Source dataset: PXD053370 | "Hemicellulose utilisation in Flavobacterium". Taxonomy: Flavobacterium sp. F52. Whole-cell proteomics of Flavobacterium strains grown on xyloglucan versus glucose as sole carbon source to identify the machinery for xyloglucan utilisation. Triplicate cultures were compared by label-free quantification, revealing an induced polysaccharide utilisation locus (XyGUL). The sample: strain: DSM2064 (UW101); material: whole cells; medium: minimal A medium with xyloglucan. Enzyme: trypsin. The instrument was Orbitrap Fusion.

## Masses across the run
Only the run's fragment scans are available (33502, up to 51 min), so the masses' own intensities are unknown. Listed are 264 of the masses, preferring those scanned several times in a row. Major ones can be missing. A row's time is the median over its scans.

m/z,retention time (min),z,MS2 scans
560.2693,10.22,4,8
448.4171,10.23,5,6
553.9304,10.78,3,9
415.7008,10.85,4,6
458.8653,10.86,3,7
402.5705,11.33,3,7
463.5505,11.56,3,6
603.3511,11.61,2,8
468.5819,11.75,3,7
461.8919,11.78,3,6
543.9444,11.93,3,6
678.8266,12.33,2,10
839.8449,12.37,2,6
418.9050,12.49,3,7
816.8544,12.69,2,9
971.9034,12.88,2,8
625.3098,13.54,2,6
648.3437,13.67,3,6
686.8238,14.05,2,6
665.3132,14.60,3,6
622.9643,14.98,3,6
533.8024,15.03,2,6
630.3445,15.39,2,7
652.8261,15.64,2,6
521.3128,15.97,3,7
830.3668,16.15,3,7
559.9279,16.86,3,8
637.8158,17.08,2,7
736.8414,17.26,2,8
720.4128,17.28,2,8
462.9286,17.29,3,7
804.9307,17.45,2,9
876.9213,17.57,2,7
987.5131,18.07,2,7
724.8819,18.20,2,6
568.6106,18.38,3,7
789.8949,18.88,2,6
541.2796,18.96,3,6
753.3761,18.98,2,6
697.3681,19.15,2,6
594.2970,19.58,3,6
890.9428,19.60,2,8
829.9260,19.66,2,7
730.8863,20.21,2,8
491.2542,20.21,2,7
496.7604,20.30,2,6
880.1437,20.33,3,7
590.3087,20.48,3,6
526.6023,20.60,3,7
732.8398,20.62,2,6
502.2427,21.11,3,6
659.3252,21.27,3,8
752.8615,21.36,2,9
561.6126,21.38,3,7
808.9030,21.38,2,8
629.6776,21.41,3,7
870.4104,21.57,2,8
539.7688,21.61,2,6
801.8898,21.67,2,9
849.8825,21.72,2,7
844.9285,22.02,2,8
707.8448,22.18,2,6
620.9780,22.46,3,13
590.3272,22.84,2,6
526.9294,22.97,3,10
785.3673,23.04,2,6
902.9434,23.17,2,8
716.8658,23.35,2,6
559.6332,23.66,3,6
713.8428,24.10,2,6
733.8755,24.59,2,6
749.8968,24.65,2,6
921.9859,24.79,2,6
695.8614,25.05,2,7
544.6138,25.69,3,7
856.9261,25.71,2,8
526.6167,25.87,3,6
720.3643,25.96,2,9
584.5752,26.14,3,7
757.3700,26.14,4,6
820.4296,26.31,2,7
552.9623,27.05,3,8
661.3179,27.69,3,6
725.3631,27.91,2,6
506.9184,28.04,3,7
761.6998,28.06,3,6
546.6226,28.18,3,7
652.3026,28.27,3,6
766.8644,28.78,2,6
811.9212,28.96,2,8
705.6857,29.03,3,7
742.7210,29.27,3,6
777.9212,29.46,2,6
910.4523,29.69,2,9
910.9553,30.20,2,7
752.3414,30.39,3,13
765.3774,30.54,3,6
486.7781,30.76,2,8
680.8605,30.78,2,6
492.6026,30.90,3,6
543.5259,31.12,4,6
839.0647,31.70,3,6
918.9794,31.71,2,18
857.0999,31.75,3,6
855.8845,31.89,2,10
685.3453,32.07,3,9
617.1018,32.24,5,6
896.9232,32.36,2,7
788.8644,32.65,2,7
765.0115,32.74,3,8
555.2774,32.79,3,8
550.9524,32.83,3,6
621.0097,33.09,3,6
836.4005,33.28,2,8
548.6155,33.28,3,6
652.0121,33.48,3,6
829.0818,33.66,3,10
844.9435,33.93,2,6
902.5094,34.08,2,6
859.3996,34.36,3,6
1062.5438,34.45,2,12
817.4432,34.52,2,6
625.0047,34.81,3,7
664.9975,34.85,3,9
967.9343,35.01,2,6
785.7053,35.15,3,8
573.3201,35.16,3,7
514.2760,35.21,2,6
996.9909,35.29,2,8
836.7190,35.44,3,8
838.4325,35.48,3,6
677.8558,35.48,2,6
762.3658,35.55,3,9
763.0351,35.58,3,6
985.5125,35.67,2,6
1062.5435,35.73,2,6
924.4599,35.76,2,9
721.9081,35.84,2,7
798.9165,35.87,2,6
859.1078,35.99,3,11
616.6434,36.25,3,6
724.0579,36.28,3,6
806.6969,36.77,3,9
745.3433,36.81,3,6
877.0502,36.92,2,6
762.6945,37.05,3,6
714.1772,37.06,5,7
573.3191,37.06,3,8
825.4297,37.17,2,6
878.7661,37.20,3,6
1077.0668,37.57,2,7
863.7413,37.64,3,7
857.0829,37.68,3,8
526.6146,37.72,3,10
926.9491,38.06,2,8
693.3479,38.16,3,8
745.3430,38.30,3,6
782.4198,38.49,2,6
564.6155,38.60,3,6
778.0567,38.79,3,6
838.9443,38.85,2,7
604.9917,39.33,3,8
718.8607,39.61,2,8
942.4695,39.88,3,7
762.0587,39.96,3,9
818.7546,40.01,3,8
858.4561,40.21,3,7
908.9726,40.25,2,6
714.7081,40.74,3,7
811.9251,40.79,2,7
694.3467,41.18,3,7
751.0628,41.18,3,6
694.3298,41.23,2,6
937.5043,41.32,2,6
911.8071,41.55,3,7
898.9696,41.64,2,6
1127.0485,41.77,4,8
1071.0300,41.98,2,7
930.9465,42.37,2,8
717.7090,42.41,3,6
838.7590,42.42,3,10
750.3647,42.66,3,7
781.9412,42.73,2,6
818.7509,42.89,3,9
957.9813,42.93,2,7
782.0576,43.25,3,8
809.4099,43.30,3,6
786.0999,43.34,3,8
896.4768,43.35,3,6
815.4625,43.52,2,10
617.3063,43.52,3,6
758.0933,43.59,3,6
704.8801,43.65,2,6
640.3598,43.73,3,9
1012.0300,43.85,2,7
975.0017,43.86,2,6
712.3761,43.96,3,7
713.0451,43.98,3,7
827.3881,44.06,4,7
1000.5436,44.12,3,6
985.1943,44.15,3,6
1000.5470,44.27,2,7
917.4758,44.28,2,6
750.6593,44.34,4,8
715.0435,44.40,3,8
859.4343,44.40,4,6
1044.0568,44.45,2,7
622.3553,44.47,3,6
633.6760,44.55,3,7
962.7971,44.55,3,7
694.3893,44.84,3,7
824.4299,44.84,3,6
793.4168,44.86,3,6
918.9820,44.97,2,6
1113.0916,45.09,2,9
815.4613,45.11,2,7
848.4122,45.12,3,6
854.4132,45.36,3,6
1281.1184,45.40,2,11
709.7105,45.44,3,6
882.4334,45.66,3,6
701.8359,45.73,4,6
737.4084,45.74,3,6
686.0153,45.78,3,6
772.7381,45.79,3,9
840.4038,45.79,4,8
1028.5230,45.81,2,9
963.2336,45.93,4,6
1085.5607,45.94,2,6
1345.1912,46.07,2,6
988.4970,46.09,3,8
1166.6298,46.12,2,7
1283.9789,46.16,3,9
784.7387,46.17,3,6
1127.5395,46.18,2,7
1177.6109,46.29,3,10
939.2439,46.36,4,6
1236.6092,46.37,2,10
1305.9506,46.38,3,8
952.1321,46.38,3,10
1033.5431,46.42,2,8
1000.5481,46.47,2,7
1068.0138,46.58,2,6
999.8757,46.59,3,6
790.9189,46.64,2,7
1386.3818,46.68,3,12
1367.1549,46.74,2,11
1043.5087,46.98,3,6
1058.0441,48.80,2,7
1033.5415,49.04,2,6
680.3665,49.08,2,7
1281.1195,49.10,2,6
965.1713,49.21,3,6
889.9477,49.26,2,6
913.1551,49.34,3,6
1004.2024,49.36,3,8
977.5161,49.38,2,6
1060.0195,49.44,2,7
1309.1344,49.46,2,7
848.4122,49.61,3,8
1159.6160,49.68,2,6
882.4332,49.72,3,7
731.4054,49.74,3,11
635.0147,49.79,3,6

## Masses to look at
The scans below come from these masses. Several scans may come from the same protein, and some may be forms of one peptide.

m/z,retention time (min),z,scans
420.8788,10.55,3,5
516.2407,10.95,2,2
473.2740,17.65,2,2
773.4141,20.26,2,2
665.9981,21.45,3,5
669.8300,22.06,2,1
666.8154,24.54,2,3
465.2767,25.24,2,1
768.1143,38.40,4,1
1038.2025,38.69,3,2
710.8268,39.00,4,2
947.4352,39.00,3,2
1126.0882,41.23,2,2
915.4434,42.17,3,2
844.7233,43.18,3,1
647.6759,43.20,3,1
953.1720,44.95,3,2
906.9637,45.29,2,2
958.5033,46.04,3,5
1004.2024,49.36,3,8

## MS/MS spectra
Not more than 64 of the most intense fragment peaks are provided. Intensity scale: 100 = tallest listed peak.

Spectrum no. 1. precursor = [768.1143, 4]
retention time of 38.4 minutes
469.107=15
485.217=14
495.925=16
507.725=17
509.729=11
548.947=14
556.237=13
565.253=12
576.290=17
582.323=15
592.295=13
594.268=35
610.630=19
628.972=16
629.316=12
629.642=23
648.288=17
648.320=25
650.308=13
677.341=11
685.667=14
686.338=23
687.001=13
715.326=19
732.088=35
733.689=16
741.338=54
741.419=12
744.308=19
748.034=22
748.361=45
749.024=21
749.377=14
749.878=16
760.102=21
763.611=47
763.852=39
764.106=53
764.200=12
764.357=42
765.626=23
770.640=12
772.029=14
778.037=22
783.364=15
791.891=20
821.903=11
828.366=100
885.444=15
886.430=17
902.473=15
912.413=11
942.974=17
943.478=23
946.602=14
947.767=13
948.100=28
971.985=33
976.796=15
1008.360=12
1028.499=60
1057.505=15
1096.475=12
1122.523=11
Peak assignments:
- y9 2+, 507.725
- y10-NH3 2+, 556.237
- y6, 594.268
- b16 3+, 628.972
- b11 2+, 650.308
- y7, 741.338
- b19 3+, 748.034
- b13-H2O 2+, 748.361
- parent-H2O 4+, 763.611
- parent-NH3 4+, 763.852
- parent-NH3 4+ 13C, 764.106
- parent-NH3 4+ 13C2, 764.357
- b14 2+, 821.903
- y8, 828.366
- b15 2+, 886.430
- b24 3+, 912.413
- b16 2+, 942.974
- b16 2+ 13C, 943.478
- b18 2+, 1028.499
Candidate peptides:
1. TKVEEHENFKGTLEELGNWSFDGSSTK: 90%

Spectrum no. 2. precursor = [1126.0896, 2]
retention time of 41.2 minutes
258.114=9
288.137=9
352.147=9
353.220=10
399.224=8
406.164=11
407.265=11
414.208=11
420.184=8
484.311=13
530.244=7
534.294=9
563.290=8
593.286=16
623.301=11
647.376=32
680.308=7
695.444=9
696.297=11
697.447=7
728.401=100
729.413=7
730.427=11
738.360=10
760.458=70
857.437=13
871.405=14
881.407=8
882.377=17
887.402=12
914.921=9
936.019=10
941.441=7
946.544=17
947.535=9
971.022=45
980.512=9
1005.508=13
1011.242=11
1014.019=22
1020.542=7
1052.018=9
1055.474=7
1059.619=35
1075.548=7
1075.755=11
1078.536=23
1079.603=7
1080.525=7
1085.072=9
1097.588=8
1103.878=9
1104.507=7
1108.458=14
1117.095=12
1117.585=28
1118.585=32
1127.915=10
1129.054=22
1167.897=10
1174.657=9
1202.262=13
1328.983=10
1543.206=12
Peak assignments:
- b4, 484.311
- int KLEY, 534.294
- b5, 647.376
- y6, 728.401
- b6, 760.458
- y7, 857.437
- b7, 946.544
- y16 2+, 1005.508
- b8, 1059.619
- parent-H2O 2+, 1117.095
- parent-NH3 2+, 1117.585
- b9, 1174.657
Candidate peptides:
1. IKLEYIWLDGYEPTQNLR: 99%

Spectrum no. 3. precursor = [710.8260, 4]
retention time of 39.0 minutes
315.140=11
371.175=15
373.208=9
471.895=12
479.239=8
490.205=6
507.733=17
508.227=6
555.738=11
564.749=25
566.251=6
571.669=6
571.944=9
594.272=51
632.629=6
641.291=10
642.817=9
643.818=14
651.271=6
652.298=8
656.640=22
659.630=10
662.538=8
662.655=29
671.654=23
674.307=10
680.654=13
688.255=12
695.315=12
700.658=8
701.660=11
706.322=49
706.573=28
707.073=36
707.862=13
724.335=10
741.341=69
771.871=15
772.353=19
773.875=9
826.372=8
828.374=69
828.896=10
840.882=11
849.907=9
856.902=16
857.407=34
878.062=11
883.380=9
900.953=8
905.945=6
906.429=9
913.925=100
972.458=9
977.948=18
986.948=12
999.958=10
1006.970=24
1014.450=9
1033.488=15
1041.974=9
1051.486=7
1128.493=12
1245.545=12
Relative to scan 1, the neutral mass is about 229.15 Da lighter. Recurring here: that scan's y6, y7, y8 and y9 2+. Moved by the same mass, divided by the ion's charge: that scan's b15 2+ to 771.871 (b13 2+ here), b18 2+ to 913.925 (b16 2+ here), b19 3+ to 671.654 (b17 3+ here).
Peak assignments:
- y7 2+, 371.175
- b12 3+, 471.895
- y5, 479.239
- y9 2+, 507.733
- y10-H2O 2+, 555.738
- y10 2+, 564.749
- y6, 594.272
- y12-NH3 2+, 641.291
- b11 2+, 642.817
- b17 3+, 671.654
- b18 3+, 700.658
- y19 3+, 701.660
- parent-H2O 4+, 706.322
- parent-NH3 4+, 706.573
- y7, 741.341
- b13 2+, 771.871
- y15-H2O 2+, 826.372
- y8, 828.374
- b15 2+, 856.902
- b16 2+, 913.925
- b17 2+, 1006.970
- y9, 1014.450
- b18-NH3 2+, 1041.974
- y10, 1128.493
Candidate peptides:
1. VEEHENFKGTLEELGNWSFDGSSTK: 90%

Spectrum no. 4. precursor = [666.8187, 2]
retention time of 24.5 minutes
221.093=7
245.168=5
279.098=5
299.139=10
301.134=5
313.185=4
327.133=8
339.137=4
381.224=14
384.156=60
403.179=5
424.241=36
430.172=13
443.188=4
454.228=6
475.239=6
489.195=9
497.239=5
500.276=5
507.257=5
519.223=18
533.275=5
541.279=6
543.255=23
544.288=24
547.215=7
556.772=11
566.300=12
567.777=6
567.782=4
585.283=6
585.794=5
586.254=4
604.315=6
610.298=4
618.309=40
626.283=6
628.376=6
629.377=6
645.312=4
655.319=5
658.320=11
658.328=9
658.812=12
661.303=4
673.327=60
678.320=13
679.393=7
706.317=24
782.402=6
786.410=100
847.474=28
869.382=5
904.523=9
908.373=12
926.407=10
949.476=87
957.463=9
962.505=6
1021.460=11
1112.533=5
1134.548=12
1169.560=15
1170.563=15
Peak assignments:
- b2, 221.093
- int YY-CO, 299.139
- int YY, 327.133
- y3, 381.224
- b3, 384.156
- int EYH, 430.172
- y7 2+, 475.239
- int GYYI, 497.239
- a4, 519.223
- int IEYH, 543.255
- y4, 544.288
- b4, 547.215
- y8 2+, 556.772
- y9 2+, 585.283
- y5-H2O, 655.319
- y5, 673.327
- y6, 786.410
- y7, 949.476
- y8, 1112.533
- y9, 1169.560
- y9 13C, 1170.563
Candidate peptides:
1. YGYYIEYHPK: 99%

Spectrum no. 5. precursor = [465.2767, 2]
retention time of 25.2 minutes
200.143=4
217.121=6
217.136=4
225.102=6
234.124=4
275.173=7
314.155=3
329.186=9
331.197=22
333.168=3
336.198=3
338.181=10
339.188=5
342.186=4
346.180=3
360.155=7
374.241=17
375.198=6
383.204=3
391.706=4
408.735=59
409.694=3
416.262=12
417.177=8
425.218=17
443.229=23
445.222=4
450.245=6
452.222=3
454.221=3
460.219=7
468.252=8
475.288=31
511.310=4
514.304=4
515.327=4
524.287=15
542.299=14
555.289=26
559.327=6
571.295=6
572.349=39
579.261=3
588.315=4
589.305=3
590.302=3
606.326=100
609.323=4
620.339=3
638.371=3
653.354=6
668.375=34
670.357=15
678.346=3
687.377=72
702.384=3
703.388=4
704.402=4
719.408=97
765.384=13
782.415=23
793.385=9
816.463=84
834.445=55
Peak assignments:
- y2, 275.173
- int PLM, 342.186
- int LMT, 346.180
- y3, 374.241
- y7 2+, 408.735
- int PLMT, 443.229
- int MTVQ, 460.219
- y4, 475.288
- int PLMTV, 542.299
- y5-H2O, 588.315
- y5-NH3, 589.305
- y5, 606.326
- int PLMTVQ, 670.357
- y6-NH3, 702.384
- y6, 719.408
- y7, 816.463
Candidate peptides:
1. IPLMTVQK: 99%

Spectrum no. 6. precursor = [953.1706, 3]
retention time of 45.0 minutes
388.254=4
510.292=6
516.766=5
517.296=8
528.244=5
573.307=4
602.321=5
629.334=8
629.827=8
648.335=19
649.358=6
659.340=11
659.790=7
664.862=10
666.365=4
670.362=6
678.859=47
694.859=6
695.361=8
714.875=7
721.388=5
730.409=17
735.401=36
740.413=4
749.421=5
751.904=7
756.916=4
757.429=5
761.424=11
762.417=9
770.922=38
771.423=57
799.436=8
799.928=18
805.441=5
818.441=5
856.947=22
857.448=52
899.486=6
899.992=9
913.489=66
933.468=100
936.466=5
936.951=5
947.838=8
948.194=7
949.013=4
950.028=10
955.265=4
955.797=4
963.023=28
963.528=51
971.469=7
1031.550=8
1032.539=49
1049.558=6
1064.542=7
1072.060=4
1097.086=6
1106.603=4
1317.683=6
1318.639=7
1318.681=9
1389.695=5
Peak assignments:
- y3, 388.254
- int PEVLA, 510.292
- y9 2+, 516.766
- y4, 517.296
- int PGFPE, 528.244
- y10 2+, 573.307
- b11 2+, 629.334
- y5, 648.335
- y12 2+, 659.340
- b12 2+, 678.859
- y13 2+, 694.859
- y13 2+ 13C, 695.361
- b6, 730.409
- b13 2+, 735.401
- y6, 761.424
- b14-NH3 2+, 762.417
- b14 2+, 770.922
- b14 2+ 13C, 771.423
- b15 2+, 799.436
- y7, 818.441
- b16 2+, 856.947
- b17 2+, 913.489
- y8, 933.468
- b18 2+, 963.023
- b18 2+ 13C, 963.528
- b9, 1031.550
- y9, 1032.539
- y20 2+, 1064.542
- b21-NH3 2+, 1097.086
- y12, 1317.683
- y12 13C, 1318.681
Candidate peptides:
1. KPIYDIPGFPEVLAGDLVDGLMEQIK: 98%

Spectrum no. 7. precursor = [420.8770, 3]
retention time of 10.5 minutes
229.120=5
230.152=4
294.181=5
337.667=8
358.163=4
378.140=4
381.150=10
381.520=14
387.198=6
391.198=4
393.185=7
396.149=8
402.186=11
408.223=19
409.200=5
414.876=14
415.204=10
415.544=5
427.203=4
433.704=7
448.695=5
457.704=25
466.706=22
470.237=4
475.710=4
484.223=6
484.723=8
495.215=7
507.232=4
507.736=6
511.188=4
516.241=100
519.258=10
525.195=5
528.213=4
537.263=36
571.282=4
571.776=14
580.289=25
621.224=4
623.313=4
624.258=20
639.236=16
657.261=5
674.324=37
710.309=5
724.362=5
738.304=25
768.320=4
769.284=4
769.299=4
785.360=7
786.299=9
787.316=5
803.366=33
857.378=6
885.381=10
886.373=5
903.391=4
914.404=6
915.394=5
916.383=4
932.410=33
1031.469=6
Peak assignments:
- int VE, 229.120
- b2, 230.152
- y2, 294.181
- y5 2+, 337.667
- int EEH-H2O, 378.140
- int HEN, 381.150
- y9 3+, 387.198
- y3-NH3, 391.198
- y6-H2O 2+, 393.185
- int EEH, 396.149
- y6 2+, 402.186
- y3, 408.223
- parent-H2O 3+, 414.876
- parent-NH3 3+, 415.204
- b7 2+, 427.203
- y7-H2O 2+, 457.704
- y7 2+, 466.706
- b8-NH3 2+, 475.710
- b8 2+, 484.223
- int VEEH, 495.215
- y8-H2O 2+, 507.232
- y8-NH3 2+, 507.736
- y8 2+, 516.241
- y4-H2O, 519.258
- int EEHE, 525.195
- y4, 537.263
- y9-H2O 2+, 571.282
- y9-NH3 2+, 571.776
- y9 2+, 580.289
- y5, 674.324
- b6, 724.362
- y6-H2O, 785.360
- y6, 803.366
- y7-H2O, 914.404
- y7-NH3, 915.394
- y7, 932.410
- y8, 1031.469
Candidate peptides:
1. TKVEEHENFK: 99%

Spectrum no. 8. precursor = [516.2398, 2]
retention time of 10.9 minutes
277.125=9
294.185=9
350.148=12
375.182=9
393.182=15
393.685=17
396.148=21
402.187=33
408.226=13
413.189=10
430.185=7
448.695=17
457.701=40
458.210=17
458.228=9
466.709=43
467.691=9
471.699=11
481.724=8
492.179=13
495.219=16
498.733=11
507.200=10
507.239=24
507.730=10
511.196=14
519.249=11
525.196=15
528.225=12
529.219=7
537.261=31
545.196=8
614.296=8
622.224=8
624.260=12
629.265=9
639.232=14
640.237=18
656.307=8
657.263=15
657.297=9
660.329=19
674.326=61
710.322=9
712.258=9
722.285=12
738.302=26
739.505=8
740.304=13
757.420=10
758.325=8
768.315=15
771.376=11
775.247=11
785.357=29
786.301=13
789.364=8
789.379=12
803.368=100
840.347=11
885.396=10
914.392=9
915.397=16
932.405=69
Compared with scan 7, the neutral mass is about 229.14 Da lighter. Shared peaks include scan 7's y2, y3, y4, y5, y6, y6 2+, y7 and y7 2+. Moved by the same mass: scan 7's b6 to 495.219 (b4 here).
Peak assignments:
- y2, 294.185
- y6-H2O 2+, 393.182
- int EEH, 396.148
- y6 2+, 402.187
- y3, 408.226
- y7-H2O 2+, 457.701
- y7 2+, 466.709
- b4, 495.219
- parent-H2O 2+, 507.239
- parent-NH3 2+, 507.730
- y4-H2O, 519.249
- int EEHE, 525.196
- y4, 537.261
- b5, 624.260
- y5-H2O, 656.307
- y5-NH3, 657.297
- y5, 674.326
- b6, 738.302
- y6-H2O, 785.357
- y6, 803.368
- y7-H2O, 914.392
- y7-NH3, 915.397
- y7, 932.405
Candidate peptides:
1. VEEHENFK: 99%

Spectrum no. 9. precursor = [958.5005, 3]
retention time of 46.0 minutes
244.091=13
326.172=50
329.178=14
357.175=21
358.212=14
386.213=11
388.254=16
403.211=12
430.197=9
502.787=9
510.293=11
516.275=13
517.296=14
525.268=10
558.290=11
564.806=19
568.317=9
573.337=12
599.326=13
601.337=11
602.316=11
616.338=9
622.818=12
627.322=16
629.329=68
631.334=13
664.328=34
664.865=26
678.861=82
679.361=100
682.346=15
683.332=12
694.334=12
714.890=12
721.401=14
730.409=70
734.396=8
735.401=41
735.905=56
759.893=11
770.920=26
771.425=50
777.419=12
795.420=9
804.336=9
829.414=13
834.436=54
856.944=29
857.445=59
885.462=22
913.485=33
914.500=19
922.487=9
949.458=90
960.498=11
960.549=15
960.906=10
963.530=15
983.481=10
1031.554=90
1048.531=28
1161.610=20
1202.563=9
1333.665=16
Relative to scan 6, the neutral mass is about 15.99 Da heavier. Recurring here: scan 6's b11 2+, b12 2+, b13 2+, b14 2+, b16 2+, b17 2+, y3 and y4. Moved by the same mass: scan 6's y5 to 664.328, y6 to 777.419, y7 to 834.436, y8 to 949.458, y9 to 1048.531.
Peak assignments:
- int AGD, 244.091
- int DIP, 326.172
- int LAGD, 357.175
- y3, 388.254
- int PEVLA, 510.293
- b9 2+, 516.275
- y4, 517.296
- b10 2+, 564.806
- b5-H2O, 599.326
- int PIYDI, 602.316
- b11 2+, 629.329
- y5, 664.328
- b12 2+, 678.861
- b12 2+ 13C, 679.361
- y13-NH3 2+, 694.334
- b6, 730.409
- b13 2+, 735.401
- b13 2+ 13C, 735.905
- b14 2+, 770.920
- y6, 777.419
- y7, 834.436
- b16 2+, 856.944
- b16 2+ 13C, 857.445
- y8-CH4SO, 885.462
- b17 2+, 913.485
- y8, 949.458
- b9, 1031.554
- y9, 1048.531
- y10, 1161.610
- y12, 1333.665
Candidate peptides:
1. KPIYDIPGFPEVLAGDLVDGLM(+15.99)EQIK: 99%

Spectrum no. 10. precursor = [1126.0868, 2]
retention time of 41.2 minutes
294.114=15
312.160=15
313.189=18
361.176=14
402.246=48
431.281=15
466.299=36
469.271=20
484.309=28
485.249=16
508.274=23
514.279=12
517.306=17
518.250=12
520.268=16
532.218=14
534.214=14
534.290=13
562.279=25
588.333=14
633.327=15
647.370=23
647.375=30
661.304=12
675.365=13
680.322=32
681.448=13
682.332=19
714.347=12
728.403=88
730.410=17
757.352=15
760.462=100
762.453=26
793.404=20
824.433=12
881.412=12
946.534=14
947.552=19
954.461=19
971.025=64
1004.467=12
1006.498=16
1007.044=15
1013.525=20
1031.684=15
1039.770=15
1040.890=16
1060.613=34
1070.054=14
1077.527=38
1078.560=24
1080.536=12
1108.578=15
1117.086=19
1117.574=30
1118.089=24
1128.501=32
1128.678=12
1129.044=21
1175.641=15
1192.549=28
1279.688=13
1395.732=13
The same precursor as scan 2 and at about the same time. Shared peaks include scan 2's b4, b5, b6, b7 and y6.
Peak assignments:
- y3, 402.246
- b4-H2O, 466.299
- b4, 484.309
- int KLEY, 534.290
- b5, 647.375
- y6, 728.403
- b6, 760.462
- b7, 946.534
- y9, 1077.527
- parent-H2O 2+, 1117.086
- parent-NH3 2+, 1117.574
- y10, 1192.549
Candidate peptides:
1. IKLEYIWLDGYEPTQNLR: 90%

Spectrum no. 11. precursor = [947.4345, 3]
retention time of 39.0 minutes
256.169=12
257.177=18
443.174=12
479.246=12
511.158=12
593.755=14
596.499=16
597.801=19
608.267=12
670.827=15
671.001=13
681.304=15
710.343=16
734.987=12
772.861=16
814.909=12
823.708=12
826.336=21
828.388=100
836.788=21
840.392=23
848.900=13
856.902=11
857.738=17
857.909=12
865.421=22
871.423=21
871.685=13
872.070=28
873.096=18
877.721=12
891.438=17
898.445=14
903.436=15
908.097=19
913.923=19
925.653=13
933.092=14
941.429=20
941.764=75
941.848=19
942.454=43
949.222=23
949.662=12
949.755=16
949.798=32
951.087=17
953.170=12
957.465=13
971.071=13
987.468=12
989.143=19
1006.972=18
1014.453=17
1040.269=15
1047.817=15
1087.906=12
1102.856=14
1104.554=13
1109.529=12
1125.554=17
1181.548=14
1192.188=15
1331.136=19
Same neutral mass as scan 3, in a different charge state and at about the same time. Shared peaks include that scan's b15 2+, b16 2+, b17 2+, y5, y8 and y9.
Peak assignments:
- y5, 479.246
- y8, 828.388
- b15 2+, 856.902
- b16 2+, 913.923
- parent-H2O 3+, 941.429
- parent-NH3 3+, 941.764
- b17 2+, 1006.972
- y9, 1014.453
- b20 2+, 1181.548
Candidate peptides:
1. VEEHENFKGTLEELGNWSFDGSSTK: 60%

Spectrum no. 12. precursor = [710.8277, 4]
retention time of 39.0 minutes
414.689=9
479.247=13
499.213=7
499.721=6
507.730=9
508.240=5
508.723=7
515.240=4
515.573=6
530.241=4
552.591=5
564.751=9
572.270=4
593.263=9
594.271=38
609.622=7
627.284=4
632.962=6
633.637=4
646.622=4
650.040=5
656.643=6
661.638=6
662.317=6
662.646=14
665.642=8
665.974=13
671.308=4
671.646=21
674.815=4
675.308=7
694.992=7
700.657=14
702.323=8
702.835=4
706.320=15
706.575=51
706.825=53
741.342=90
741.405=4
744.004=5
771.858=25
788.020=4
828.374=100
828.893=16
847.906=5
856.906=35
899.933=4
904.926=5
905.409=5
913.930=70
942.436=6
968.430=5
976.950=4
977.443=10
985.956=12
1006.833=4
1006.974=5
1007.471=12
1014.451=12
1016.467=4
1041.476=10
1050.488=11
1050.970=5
The same precursor as scan 3 and at about the same time. The peaks in common include scan 3's b18 3+, y5, y6, y7, y8, y9, y9 2+ and y10 2+.
Peak assignments:
- y8 2+, 414.689
- y5, 479.247
- y9-NH3 2+, 499.213
- y9 2+, 507.730
- y10 2+, 564.751
- y11 2+, 593.263
- y6, 594.271
- b16 3+, 609.622
- b17 3+, 671.646
- b18 3+, 700.657
- parent-H2O 4+, 706.320
- parent-NH3 4+, 706.575
- parent-NH3 4+ 13C, 706.825
- y7, 741.342
- b13 2+, 771.858
- b20 3+, 788.020
- y8, 828.374
- b15-H2O 2+, 847.906
- b15 2+, 856.906
- b16-H2O 2+, 904.926
- b16-NH3 2+, 905.409
- b16 2+, 913.930
- b17 2+, 1006.974
- y9, 1014.451
- b18-H2O 2+, 1041.476
- b18 2+, 1050.488
Candidate peptides:
1. VEEHENFKGTLEELGNWSFDGSSTK: 90%

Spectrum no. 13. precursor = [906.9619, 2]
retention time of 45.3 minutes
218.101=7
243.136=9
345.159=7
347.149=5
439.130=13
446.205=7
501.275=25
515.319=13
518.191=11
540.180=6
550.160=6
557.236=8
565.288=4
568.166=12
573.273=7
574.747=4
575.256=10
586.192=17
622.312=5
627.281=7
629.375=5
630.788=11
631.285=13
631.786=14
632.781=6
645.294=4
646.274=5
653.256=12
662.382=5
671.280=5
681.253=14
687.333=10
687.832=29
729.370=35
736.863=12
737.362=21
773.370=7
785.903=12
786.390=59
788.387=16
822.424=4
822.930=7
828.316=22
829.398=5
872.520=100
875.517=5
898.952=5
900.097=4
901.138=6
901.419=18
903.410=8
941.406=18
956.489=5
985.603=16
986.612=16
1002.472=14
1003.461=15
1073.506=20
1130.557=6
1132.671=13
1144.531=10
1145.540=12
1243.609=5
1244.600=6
Peak assignments:
- b2, 243.136
- int C(+57.02)DY, 439.130
- y5, 515.319
- b4, 518.191
- int EC(+57.02)DY, 568.166
- int C(+57.02)DYF, 586.192
- a5, 653.256
- y6, 662.382
- b5, 681.253
- y13 2+, 785.903
- b6, 828.316
- y8, 872.520
- b7, 941.406
- y9, 985.603
- y9 13C, 986.612
- y10, 1132.671
Candidate peptides:
1. IEC(+57.02)DYFIPLFGLTPK: 99%
Probably co-isolated: NMVTGAAQMDGAILVVAATDGPMPQTR, 3+, precursor 905.78. Ions: b3 345.159, b4 446.205, y4 501.275, y6 729.370, y7 786.390, y8 901.419, y10 1073.506, y11 1144.531, y12 1243.609

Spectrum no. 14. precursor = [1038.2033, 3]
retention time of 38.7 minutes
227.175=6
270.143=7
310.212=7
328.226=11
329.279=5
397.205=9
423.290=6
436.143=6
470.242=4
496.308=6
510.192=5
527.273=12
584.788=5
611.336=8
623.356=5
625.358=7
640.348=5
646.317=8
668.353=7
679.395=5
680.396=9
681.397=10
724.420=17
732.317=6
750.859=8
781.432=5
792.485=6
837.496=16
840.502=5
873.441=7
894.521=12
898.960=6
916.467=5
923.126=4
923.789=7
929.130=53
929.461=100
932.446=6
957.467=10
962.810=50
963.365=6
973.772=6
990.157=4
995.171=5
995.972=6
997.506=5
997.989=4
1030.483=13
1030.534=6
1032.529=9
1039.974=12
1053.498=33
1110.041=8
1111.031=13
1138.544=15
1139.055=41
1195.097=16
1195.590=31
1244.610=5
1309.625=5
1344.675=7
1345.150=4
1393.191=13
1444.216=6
Peak assignments:
- b2, 227.175
- int TPA, 270.143
- b3-H2O, 310.212
- b3, 328.226
- y7-H2O 2+, 397.205
- b5, 496.308
- y9 2+, 527.273
- y10 2+, 584.788
- b6, 625.358
- b7, 724.420
- b8, 837.496
- b9, 894.521
- b18 2+, 916.467
- y26 3+, 929.130
- y26 3+ 13C, 929.461
- y27 3+, 962.810
- y18 2+, 995.972
- b20 2+, 1030.534
- parent-NH3 3+, 1032.529
- y19 2+, 1053.498
- y20 2+, 1110.041
- y21 2+, 1138.544
- y22 2+, 1195.097
- y22 2+ 13C, 1195.590
- y23 2+, 1244.610
- y25 2+, 1344.675
- y26 2+, 1393.191
Candidate peptides:
1. LITPAEVIGIN(+0.98)GAEHVESLDIEENGAHRK: 75%

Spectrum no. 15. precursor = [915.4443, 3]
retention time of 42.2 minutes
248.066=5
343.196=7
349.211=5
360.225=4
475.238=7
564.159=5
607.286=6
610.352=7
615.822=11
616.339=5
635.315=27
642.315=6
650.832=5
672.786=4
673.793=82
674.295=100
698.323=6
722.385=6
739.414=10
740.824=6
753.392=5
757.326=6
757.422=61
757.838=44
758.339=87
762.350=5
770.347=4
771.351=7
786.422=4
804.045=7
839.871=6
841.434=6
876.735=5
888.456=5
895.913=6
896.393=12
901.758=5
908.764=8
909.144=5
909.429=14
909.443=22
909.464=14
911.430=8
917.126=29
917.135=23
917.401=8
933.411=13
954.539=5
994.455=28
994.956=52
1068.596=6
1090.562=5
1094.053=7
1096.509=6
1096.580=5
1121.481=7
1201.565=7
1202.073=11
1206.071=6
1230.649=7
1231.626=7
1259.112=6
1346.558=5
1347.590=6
Peak assignments:
- b3, 343.196
- y4, 360.225
- y6, 607.286
- b6, 610.352
- y12 2+, 673.793
- y12 2+ 13C, 674.295
- b7-H2O, 739.414
- b7, 757.422
- y14 2+, 757.838
- y7, 770.347
- y17 2+, 896.393
- parent-H2O 3+, 909.443
- y8, 933.411
- y19 2+, 994.455
- y19 2+ 13C, 994.956
- y21 2+, 1096.509
- y10, 1121.481
- y23 2+, 1201.565
- y23 2+ 13C, 1202.073
- b12, 1230.649
Candidate peptides:
1. TQLPLGFPVGGYPAPQGMYYC(+57.02)SVGGK: 90%

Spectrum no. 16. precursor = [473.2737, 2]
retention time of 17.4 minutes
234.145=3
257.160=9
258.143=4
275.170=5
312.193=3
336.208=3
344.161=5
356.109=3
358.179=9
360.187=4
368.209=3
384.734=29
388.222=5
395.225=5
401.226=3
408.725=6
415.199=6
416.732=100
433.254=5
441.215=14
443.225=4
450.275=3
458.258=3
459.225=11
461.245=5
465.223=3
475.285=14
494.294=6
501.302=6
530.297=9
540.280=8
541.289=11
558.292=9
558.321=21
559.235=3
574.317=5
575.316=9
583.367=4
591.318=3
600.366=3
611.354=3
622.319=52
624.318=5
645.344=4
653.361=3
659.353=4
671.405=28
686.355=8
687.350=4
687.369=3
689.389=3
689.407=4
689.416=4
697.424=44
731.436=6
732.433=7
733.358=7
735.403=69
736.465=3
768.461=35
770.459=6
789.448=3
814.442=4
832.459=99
Against scan 5, the neutral mass is about 15.99 Da heavier. The peaks in common include that scan's y2 and y4. Shifted by that mass, divided by the ion's charge: scan 5's y5 to 622.319, y6 to 735.403, y7 to 832.459, y7 2+ to 416.732.
Peak assignments:
- y2-H2O, 257.160
- y2-NH3, 258.143
- y2, 275.170
- y6-CH4SO 2+, 336.208
- int PLM(+15.99), 358.179
- y6 2+, 368.209
- y7-CH4SO 2+, 384.734
- y7 2+, 416.732
- y4-NH3, 458.258
- int PLM(+15.99)T, 459.225
- y4, 475.285
- int PLM(+15.99)TV, 558.292
- y5-CH4SO, 558.321
- y5, 622.319
- b6-H2O, 653.361
- y6-CH4SO, 671.405
- int PLM(+15.99)TVQ, 686.355
- y6, 735.403
- y7-CH4SO, 768.461
- y7-H2O, 814.442
- y7, 832.459
Candidate peptides:
1. IPLM(+15.99)TVQK: 99%

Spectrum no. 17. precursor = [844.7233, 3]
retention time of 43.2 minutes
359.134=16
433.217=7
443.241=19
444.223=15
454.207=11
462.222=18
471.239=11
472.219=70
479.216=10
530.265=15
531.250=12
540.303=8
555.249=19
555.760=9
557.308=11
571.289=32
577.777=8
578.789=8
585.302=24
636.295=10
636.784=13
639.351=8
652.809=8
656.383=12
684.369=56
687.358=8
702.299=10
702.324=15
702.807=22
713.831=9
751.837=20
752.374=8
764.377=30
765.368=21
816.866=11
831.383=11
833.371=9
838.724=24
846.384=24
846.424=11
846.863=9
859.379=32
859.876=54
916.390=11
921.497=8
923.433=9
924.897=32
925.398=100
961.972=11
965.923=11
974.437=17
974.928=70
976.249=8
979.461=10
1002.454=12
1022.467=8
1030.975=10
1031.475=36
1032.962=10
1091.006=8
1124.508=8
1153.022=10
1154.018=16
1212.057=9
Peak assignments:
- int TPHP, 433.217
- a4, 443.241
- b4-NH3, 454.207
- y9 2+, 462.222
- b4, 471.239
- y5, 531.250
- y11 2+, 555.249
- y12 2+, 636.784
- y13 2+, 702.299
- y14 2+, 751.837
- y7, 765.368
- parent-H2O 3+, 838.724
- y16 2+, 859.876
- y17-H2O 2+, 916.390
- y9, 923.433
- y17 2+, 925.398
- y18-H2O 2+, 965.923
- y18 2+, 974.928
- y19-H2O 2+, 1022.467
- y19 2+, 1031.475
- y20 2+, 1124.508
- y21 2+, 1153.022
Candidate peptides:
1. INGWLVMSEVMYADGTPHPSN(+0.98)GR: 50%

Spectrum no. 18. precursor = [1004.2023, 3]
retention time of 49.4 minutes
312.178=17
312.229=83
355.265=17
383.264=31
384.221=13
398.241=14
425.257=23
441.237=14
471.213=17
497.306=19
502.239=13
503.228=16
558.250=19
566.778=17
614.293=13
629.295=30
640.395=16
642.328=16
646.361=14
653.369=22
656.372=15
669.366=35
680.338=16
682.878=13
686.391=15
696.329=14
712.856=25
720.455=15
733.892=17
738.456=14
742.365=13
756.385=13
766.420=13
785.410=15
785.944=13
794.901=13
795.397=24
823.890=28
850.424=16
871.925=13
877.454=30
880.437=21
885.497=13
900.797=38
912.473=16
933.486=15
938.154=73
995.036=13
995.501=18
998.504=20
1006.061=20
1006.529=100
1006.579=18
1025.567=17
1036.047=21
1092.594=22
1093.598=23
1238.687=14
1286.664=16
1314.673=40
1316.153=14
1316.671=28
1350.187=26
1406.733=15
Peak assignments:
- y2, 312.178
- b3, 312.229
- b4, 383.264
- int LANV, 398.241
- y3, 425.257
- b6, 497.306
- y12-H2O 2+, 646.361
- y6-H2O, 720.455
- y6, 738.456
- b9, 756.385
- y16 2+, 885.497
- y27 3+, 938.154
- y9, 1025.567
- y18 2+, 1036.047
- y19 2+, 1092.594
- y11, 1238.687
- y25 2+, 1314.673
- y26 2+, 1350.187
- y27 2+, 1406.733
Candidate peptides:
1. VVIAGGGDSALDWSIFLANVASEVTLIHR: 99%

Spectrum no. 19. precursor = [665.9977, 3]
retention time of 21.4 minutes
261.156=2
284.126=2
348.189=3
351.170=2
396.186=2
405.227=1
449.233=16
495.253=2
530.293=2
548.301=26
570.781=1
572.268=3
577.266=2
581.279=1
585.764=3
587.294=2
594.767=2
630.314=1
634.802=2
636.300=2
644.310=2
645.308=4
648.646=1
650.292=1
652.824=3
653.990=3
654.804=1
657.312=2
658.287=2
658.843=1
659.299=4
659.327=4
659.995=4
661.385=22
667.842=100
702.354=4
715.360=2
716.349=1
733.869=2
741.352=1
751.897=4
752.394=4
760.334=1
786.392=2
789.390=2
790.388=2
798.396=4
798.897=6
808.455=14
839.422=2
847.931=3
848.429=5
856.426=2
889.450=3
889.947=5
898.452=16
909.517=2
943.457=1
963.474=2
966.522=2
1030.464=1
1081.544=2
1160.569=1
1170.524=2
Peak assignments:
- y2, 261.156
- b3-H2O, 284.126
- y3, 348.189
- y4, 449.233
- y5-H2O, 530.293
- y5, 548.301
- b11-H2O 2+, 585.764
- b11 2+, 594.767
- b12-H2O 2+, 659.299
- parent-H2O 3+, 659.995
- y6, 661.385
- y13 2+, 733.869
- b7, 786.392
- y14-H2O 2+, 789.390
- y14 2+, 798.396
- y14 2+ 13C, 798.897
- y7, 808.455
- y15-NH3 2+, 839.422
- y15 2+, 847.931
- y15 2+ 13C, 848.429
- y16-H2O 2+, 889.450
- y16-NH3 2+, 889.947
- y16 2+, 898.452
- y9, 966.522
- b9, 1030.464
- y10, 1081.544
- b11-H2O, 1170.524
Candidate peptides:
1. AETVEKQEDGTFIVTSNK: 90%
2. AETIDKQEDGTFIVTSNK: 10%

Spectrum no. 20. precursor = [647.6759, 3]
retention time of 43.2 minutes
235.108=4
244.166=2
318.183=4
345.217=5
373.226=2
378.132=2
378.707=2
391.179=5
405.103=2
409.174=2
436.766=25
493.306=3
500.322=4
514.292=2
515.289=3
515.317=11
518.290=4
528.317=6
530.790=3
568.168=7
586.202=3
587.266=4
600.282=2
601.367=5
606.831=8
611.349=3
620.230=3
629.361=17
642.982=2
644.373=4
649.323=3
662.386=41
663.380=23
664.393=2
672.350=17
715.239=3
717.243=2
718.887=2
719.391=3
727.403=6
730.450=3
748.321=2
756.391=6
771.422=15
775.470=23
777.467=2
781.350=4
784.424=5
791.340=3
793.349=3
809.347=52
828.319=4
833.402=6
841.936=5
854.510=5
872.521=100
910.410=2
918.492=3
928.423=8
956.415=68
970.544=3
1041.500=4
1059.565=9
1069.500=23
Compared with scan 13, the neutral mass is about 128.10 Da heavier. Recurring here: scan 13's y5, y6 and y8. Moved by the same mass: scan 13's b5 to 809.347 (b6 here), b6 to 956.415 (b7 here), b7 to 1069.500 (b8 here).
Peak assignments:
- y2, 244.166
- int LFG, 318.183
- y3, 345.217
- int EC(+57.02)D, 405.103
- y8 2+, 436.766
- y9 2+, 493.306
- y5, 515.317
- int PLFGL, 528.317
- int EC(+57.02)DY, 568.168
- int PLFGLT, 629.361
- y6-H2O, 644.373
- y6, 662.386
- y7, 775.470
- a6, 781.350
- b6-H2O, 791.340
- b6, 809.347
- y8-H2O, 854.510
- y8, 872.521
- a7, 928.423
- b7, 956.415
- a8, 1041.500
- b8, 1069.500
Candidate peptides:
1. KIEC(+57.02)DYFIPLFGLTPK: 99%

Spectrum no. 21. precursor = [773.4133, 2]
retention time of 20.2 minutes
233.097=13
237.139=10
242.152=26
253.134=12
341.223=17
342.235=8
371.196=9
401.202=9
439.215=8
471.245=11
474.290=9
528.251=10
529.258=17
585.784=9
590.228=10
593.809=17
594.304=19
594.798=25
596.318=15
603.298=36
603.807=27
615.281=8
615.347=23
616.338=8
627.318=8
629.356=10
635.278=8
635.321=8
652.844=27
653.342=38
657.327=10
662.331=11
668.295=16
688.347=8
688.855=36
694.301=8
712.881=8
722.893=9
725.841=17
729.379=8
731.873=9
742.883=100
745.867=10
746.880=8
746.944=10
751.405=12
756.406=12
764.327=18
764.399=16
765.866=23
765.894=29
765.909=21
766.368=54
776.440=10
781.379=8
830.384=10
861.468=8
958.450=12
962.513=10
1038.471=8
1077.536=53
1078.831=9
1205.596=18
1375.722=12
Peak assignments:
- b3, 242.152
- b4, 341.223
- int TAEV, 401.202
- y11-H2O 2+, 594.304
- y11-NH3 2+, 594.798
- y11 2+, 603.298
- y6-NH3, 629.356
- y12 2+, 652.844
- y12 2+ 13C, 653.342
- y13 2+, 688.347
- y14-NH3 2+, 729.379
- parent-H2O 2+, 764.399
- b8-H2O, 781.379
- y8, 861.468
- y9, 962.513
- y10, 1077.536
- y11, 1205.596
- y13, 1375.722
Candidate peptides:
1. AVAVQN(+0.98)TNTAEVVTK: 55%

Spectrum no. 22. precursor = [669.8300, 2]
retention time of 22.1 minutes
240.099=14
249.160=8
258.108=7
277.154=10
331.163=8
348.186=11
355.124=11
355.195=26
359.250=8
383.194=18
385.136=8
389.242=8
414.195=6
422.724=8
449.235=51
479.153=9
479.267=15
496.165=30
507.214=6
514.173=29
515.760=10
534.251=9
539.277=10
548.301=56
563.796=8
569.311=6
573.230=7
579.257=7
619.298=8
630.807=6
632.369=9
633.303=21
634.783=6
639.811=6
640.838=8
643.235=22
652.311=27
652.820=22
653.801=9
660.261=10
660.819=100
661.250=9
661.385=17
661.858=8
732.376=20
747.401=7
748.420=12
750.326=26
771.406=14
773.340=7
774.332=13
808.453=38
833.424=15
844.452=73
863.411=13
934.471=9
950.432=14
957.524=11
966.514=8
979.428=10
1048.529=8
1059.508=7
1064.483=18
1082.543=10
Compared with scan 19, the neutral mass is about 657.33 Da lighter. Shared peaks include that scan's y3, y4, y5, y6, y7 and y9.
Peak assignments:
- b2-H2O, 240.099
- b2, 258.108
- y3-NH3, 331.163
- y3, 348.186
- b3-H2O, 355.124
- y4, 449.235
- b5-NH3, 514.173
- y5, 548.301
- b6-H2O, 660.261
- parent-H2O 2+, 660.819
- b6-NH3, 661.250
- y6, 661.385
- b7-H2O, 773.340
- b7-NH3, 774.332
- y7, 808.453
- y9, 966.514
Candidate peptides:
1. QEDGTFIVTSNK: 99%
Probably co-isolated: QYNTTVEDLEK, 2+, precursor 670.32. Ions: b4 507.214, y5 633.303, y6 732.376, y7 833.424, y8 934.471, b9 1064.483

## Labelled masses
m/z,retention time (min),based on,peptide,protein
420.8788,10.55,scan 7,TKVEEHENFK,Glutamine synthetase (A0A444VVB2)
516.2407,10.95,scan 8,VEEHENFK,Glutamine synthetase (A0A444VVB2)
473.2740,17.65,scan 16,IPLM(+15.99)TVQK,Glutamine synthetase (A0A444VVB2)
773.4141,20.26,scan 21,AVAVQN(+0.98)TNTAEVVTK (uncertain),-
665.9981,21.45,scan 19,AETVEKQEDGTFIVTSNK,Ferredoxin--NADP reductase (A0A444W374)
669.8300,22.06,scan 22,QEDGTFIVTSNK,Ferredoxin--NADP reductase (A0A444W374)
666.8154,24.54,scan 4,YGYYIEYHPK,Glutamine synthetase (A0A444VVB2)
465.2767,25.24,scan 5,IPLMTVQK,Glutamine synthetase (A0A444VVB2)
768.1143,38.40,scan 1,TKVEEHENFKGTLEELGNWSFDGSSTK,Glutamine synthetase (A0A444VVB2)
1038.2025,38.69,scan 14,LITPAEVIGIN(+0.98)GAEHVESLDIEENGAHRK (uncertain),"Ferredoxin--NADP reductase (A0A444W374), if the peptide is right"
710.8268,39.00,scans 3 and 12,VEEHENFKGTLEELGNWSFDGSSTK,Glutamine synthetase (A0A444VVB2)
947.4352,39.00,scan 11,VEEHENFKGTLEELGNWSFDGSSTK (uncertain),"Glutamine synthetase (A0A444VVB2), if the peptide is right"
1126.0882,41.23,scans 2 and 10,IKLEYIWLDGYEPTQNLR,Glutamine synthetase (A0A444VVB2)
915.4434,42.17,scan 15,TQLPLGFPVGGYPAPQGMYYC(+57.02)SVGGK,Glutamine synthetase (A0A444VVB2)
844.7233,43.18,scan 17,INGWLVMSEVMYADGTPHPSN(+0.98)GR (uncertain),"Glutamine synthetase (A0A444VVB2), if the peptide is right"
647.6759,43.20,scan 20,KIEC(+57.02)DYFIPLFGLTPK,Ferredoxin--NADP reductase (A0A444W374)
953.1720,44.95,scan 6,KPIYDIPGFPEVLAGDLVDGLMEQIK,Ferredoxin--NADP reductase (A0A444W374)
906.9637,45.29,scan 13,IEC(+57.02)DYFIPLFGLTPK,Ferredoxin--NADP reductase (A0A444W374)
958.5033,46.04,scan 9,KPIYDIPGFPEVLAGDLVDGLM(+15.99)EQIK,Ferredoxin--NADP reductase (A0A444W374)
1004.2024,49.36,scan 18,VVIAGGGDSALDWSIFLANVASEVTLIHR,Ferredoxin--NADP reductase (A0A444W374)

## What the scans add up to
- Scans 1, 2, 3, 4, 5, 7, 8, 10, 12, 15 and 16: 8 peptides of Glutamine synthetase (NU08_3716, A0A444VVB2, Flavobacterium anhuiense). These scans cover residues 4-21, 24-50, 120-145, 209-218 and 299-306 of its 338 residues. Scans 11 and 17 may belong here too.
- Scans 6, 9, 13, 18, 19, 20 and 22: 6 peptides of Ferredoxin--NADP reductase (NU08_1107, A0A444W374, Flavobacterium anhuiense). These scans cover residues 49-74, 86-103, 154-182 and 235-250 of its 350 residues. Scan 14 may belong here too.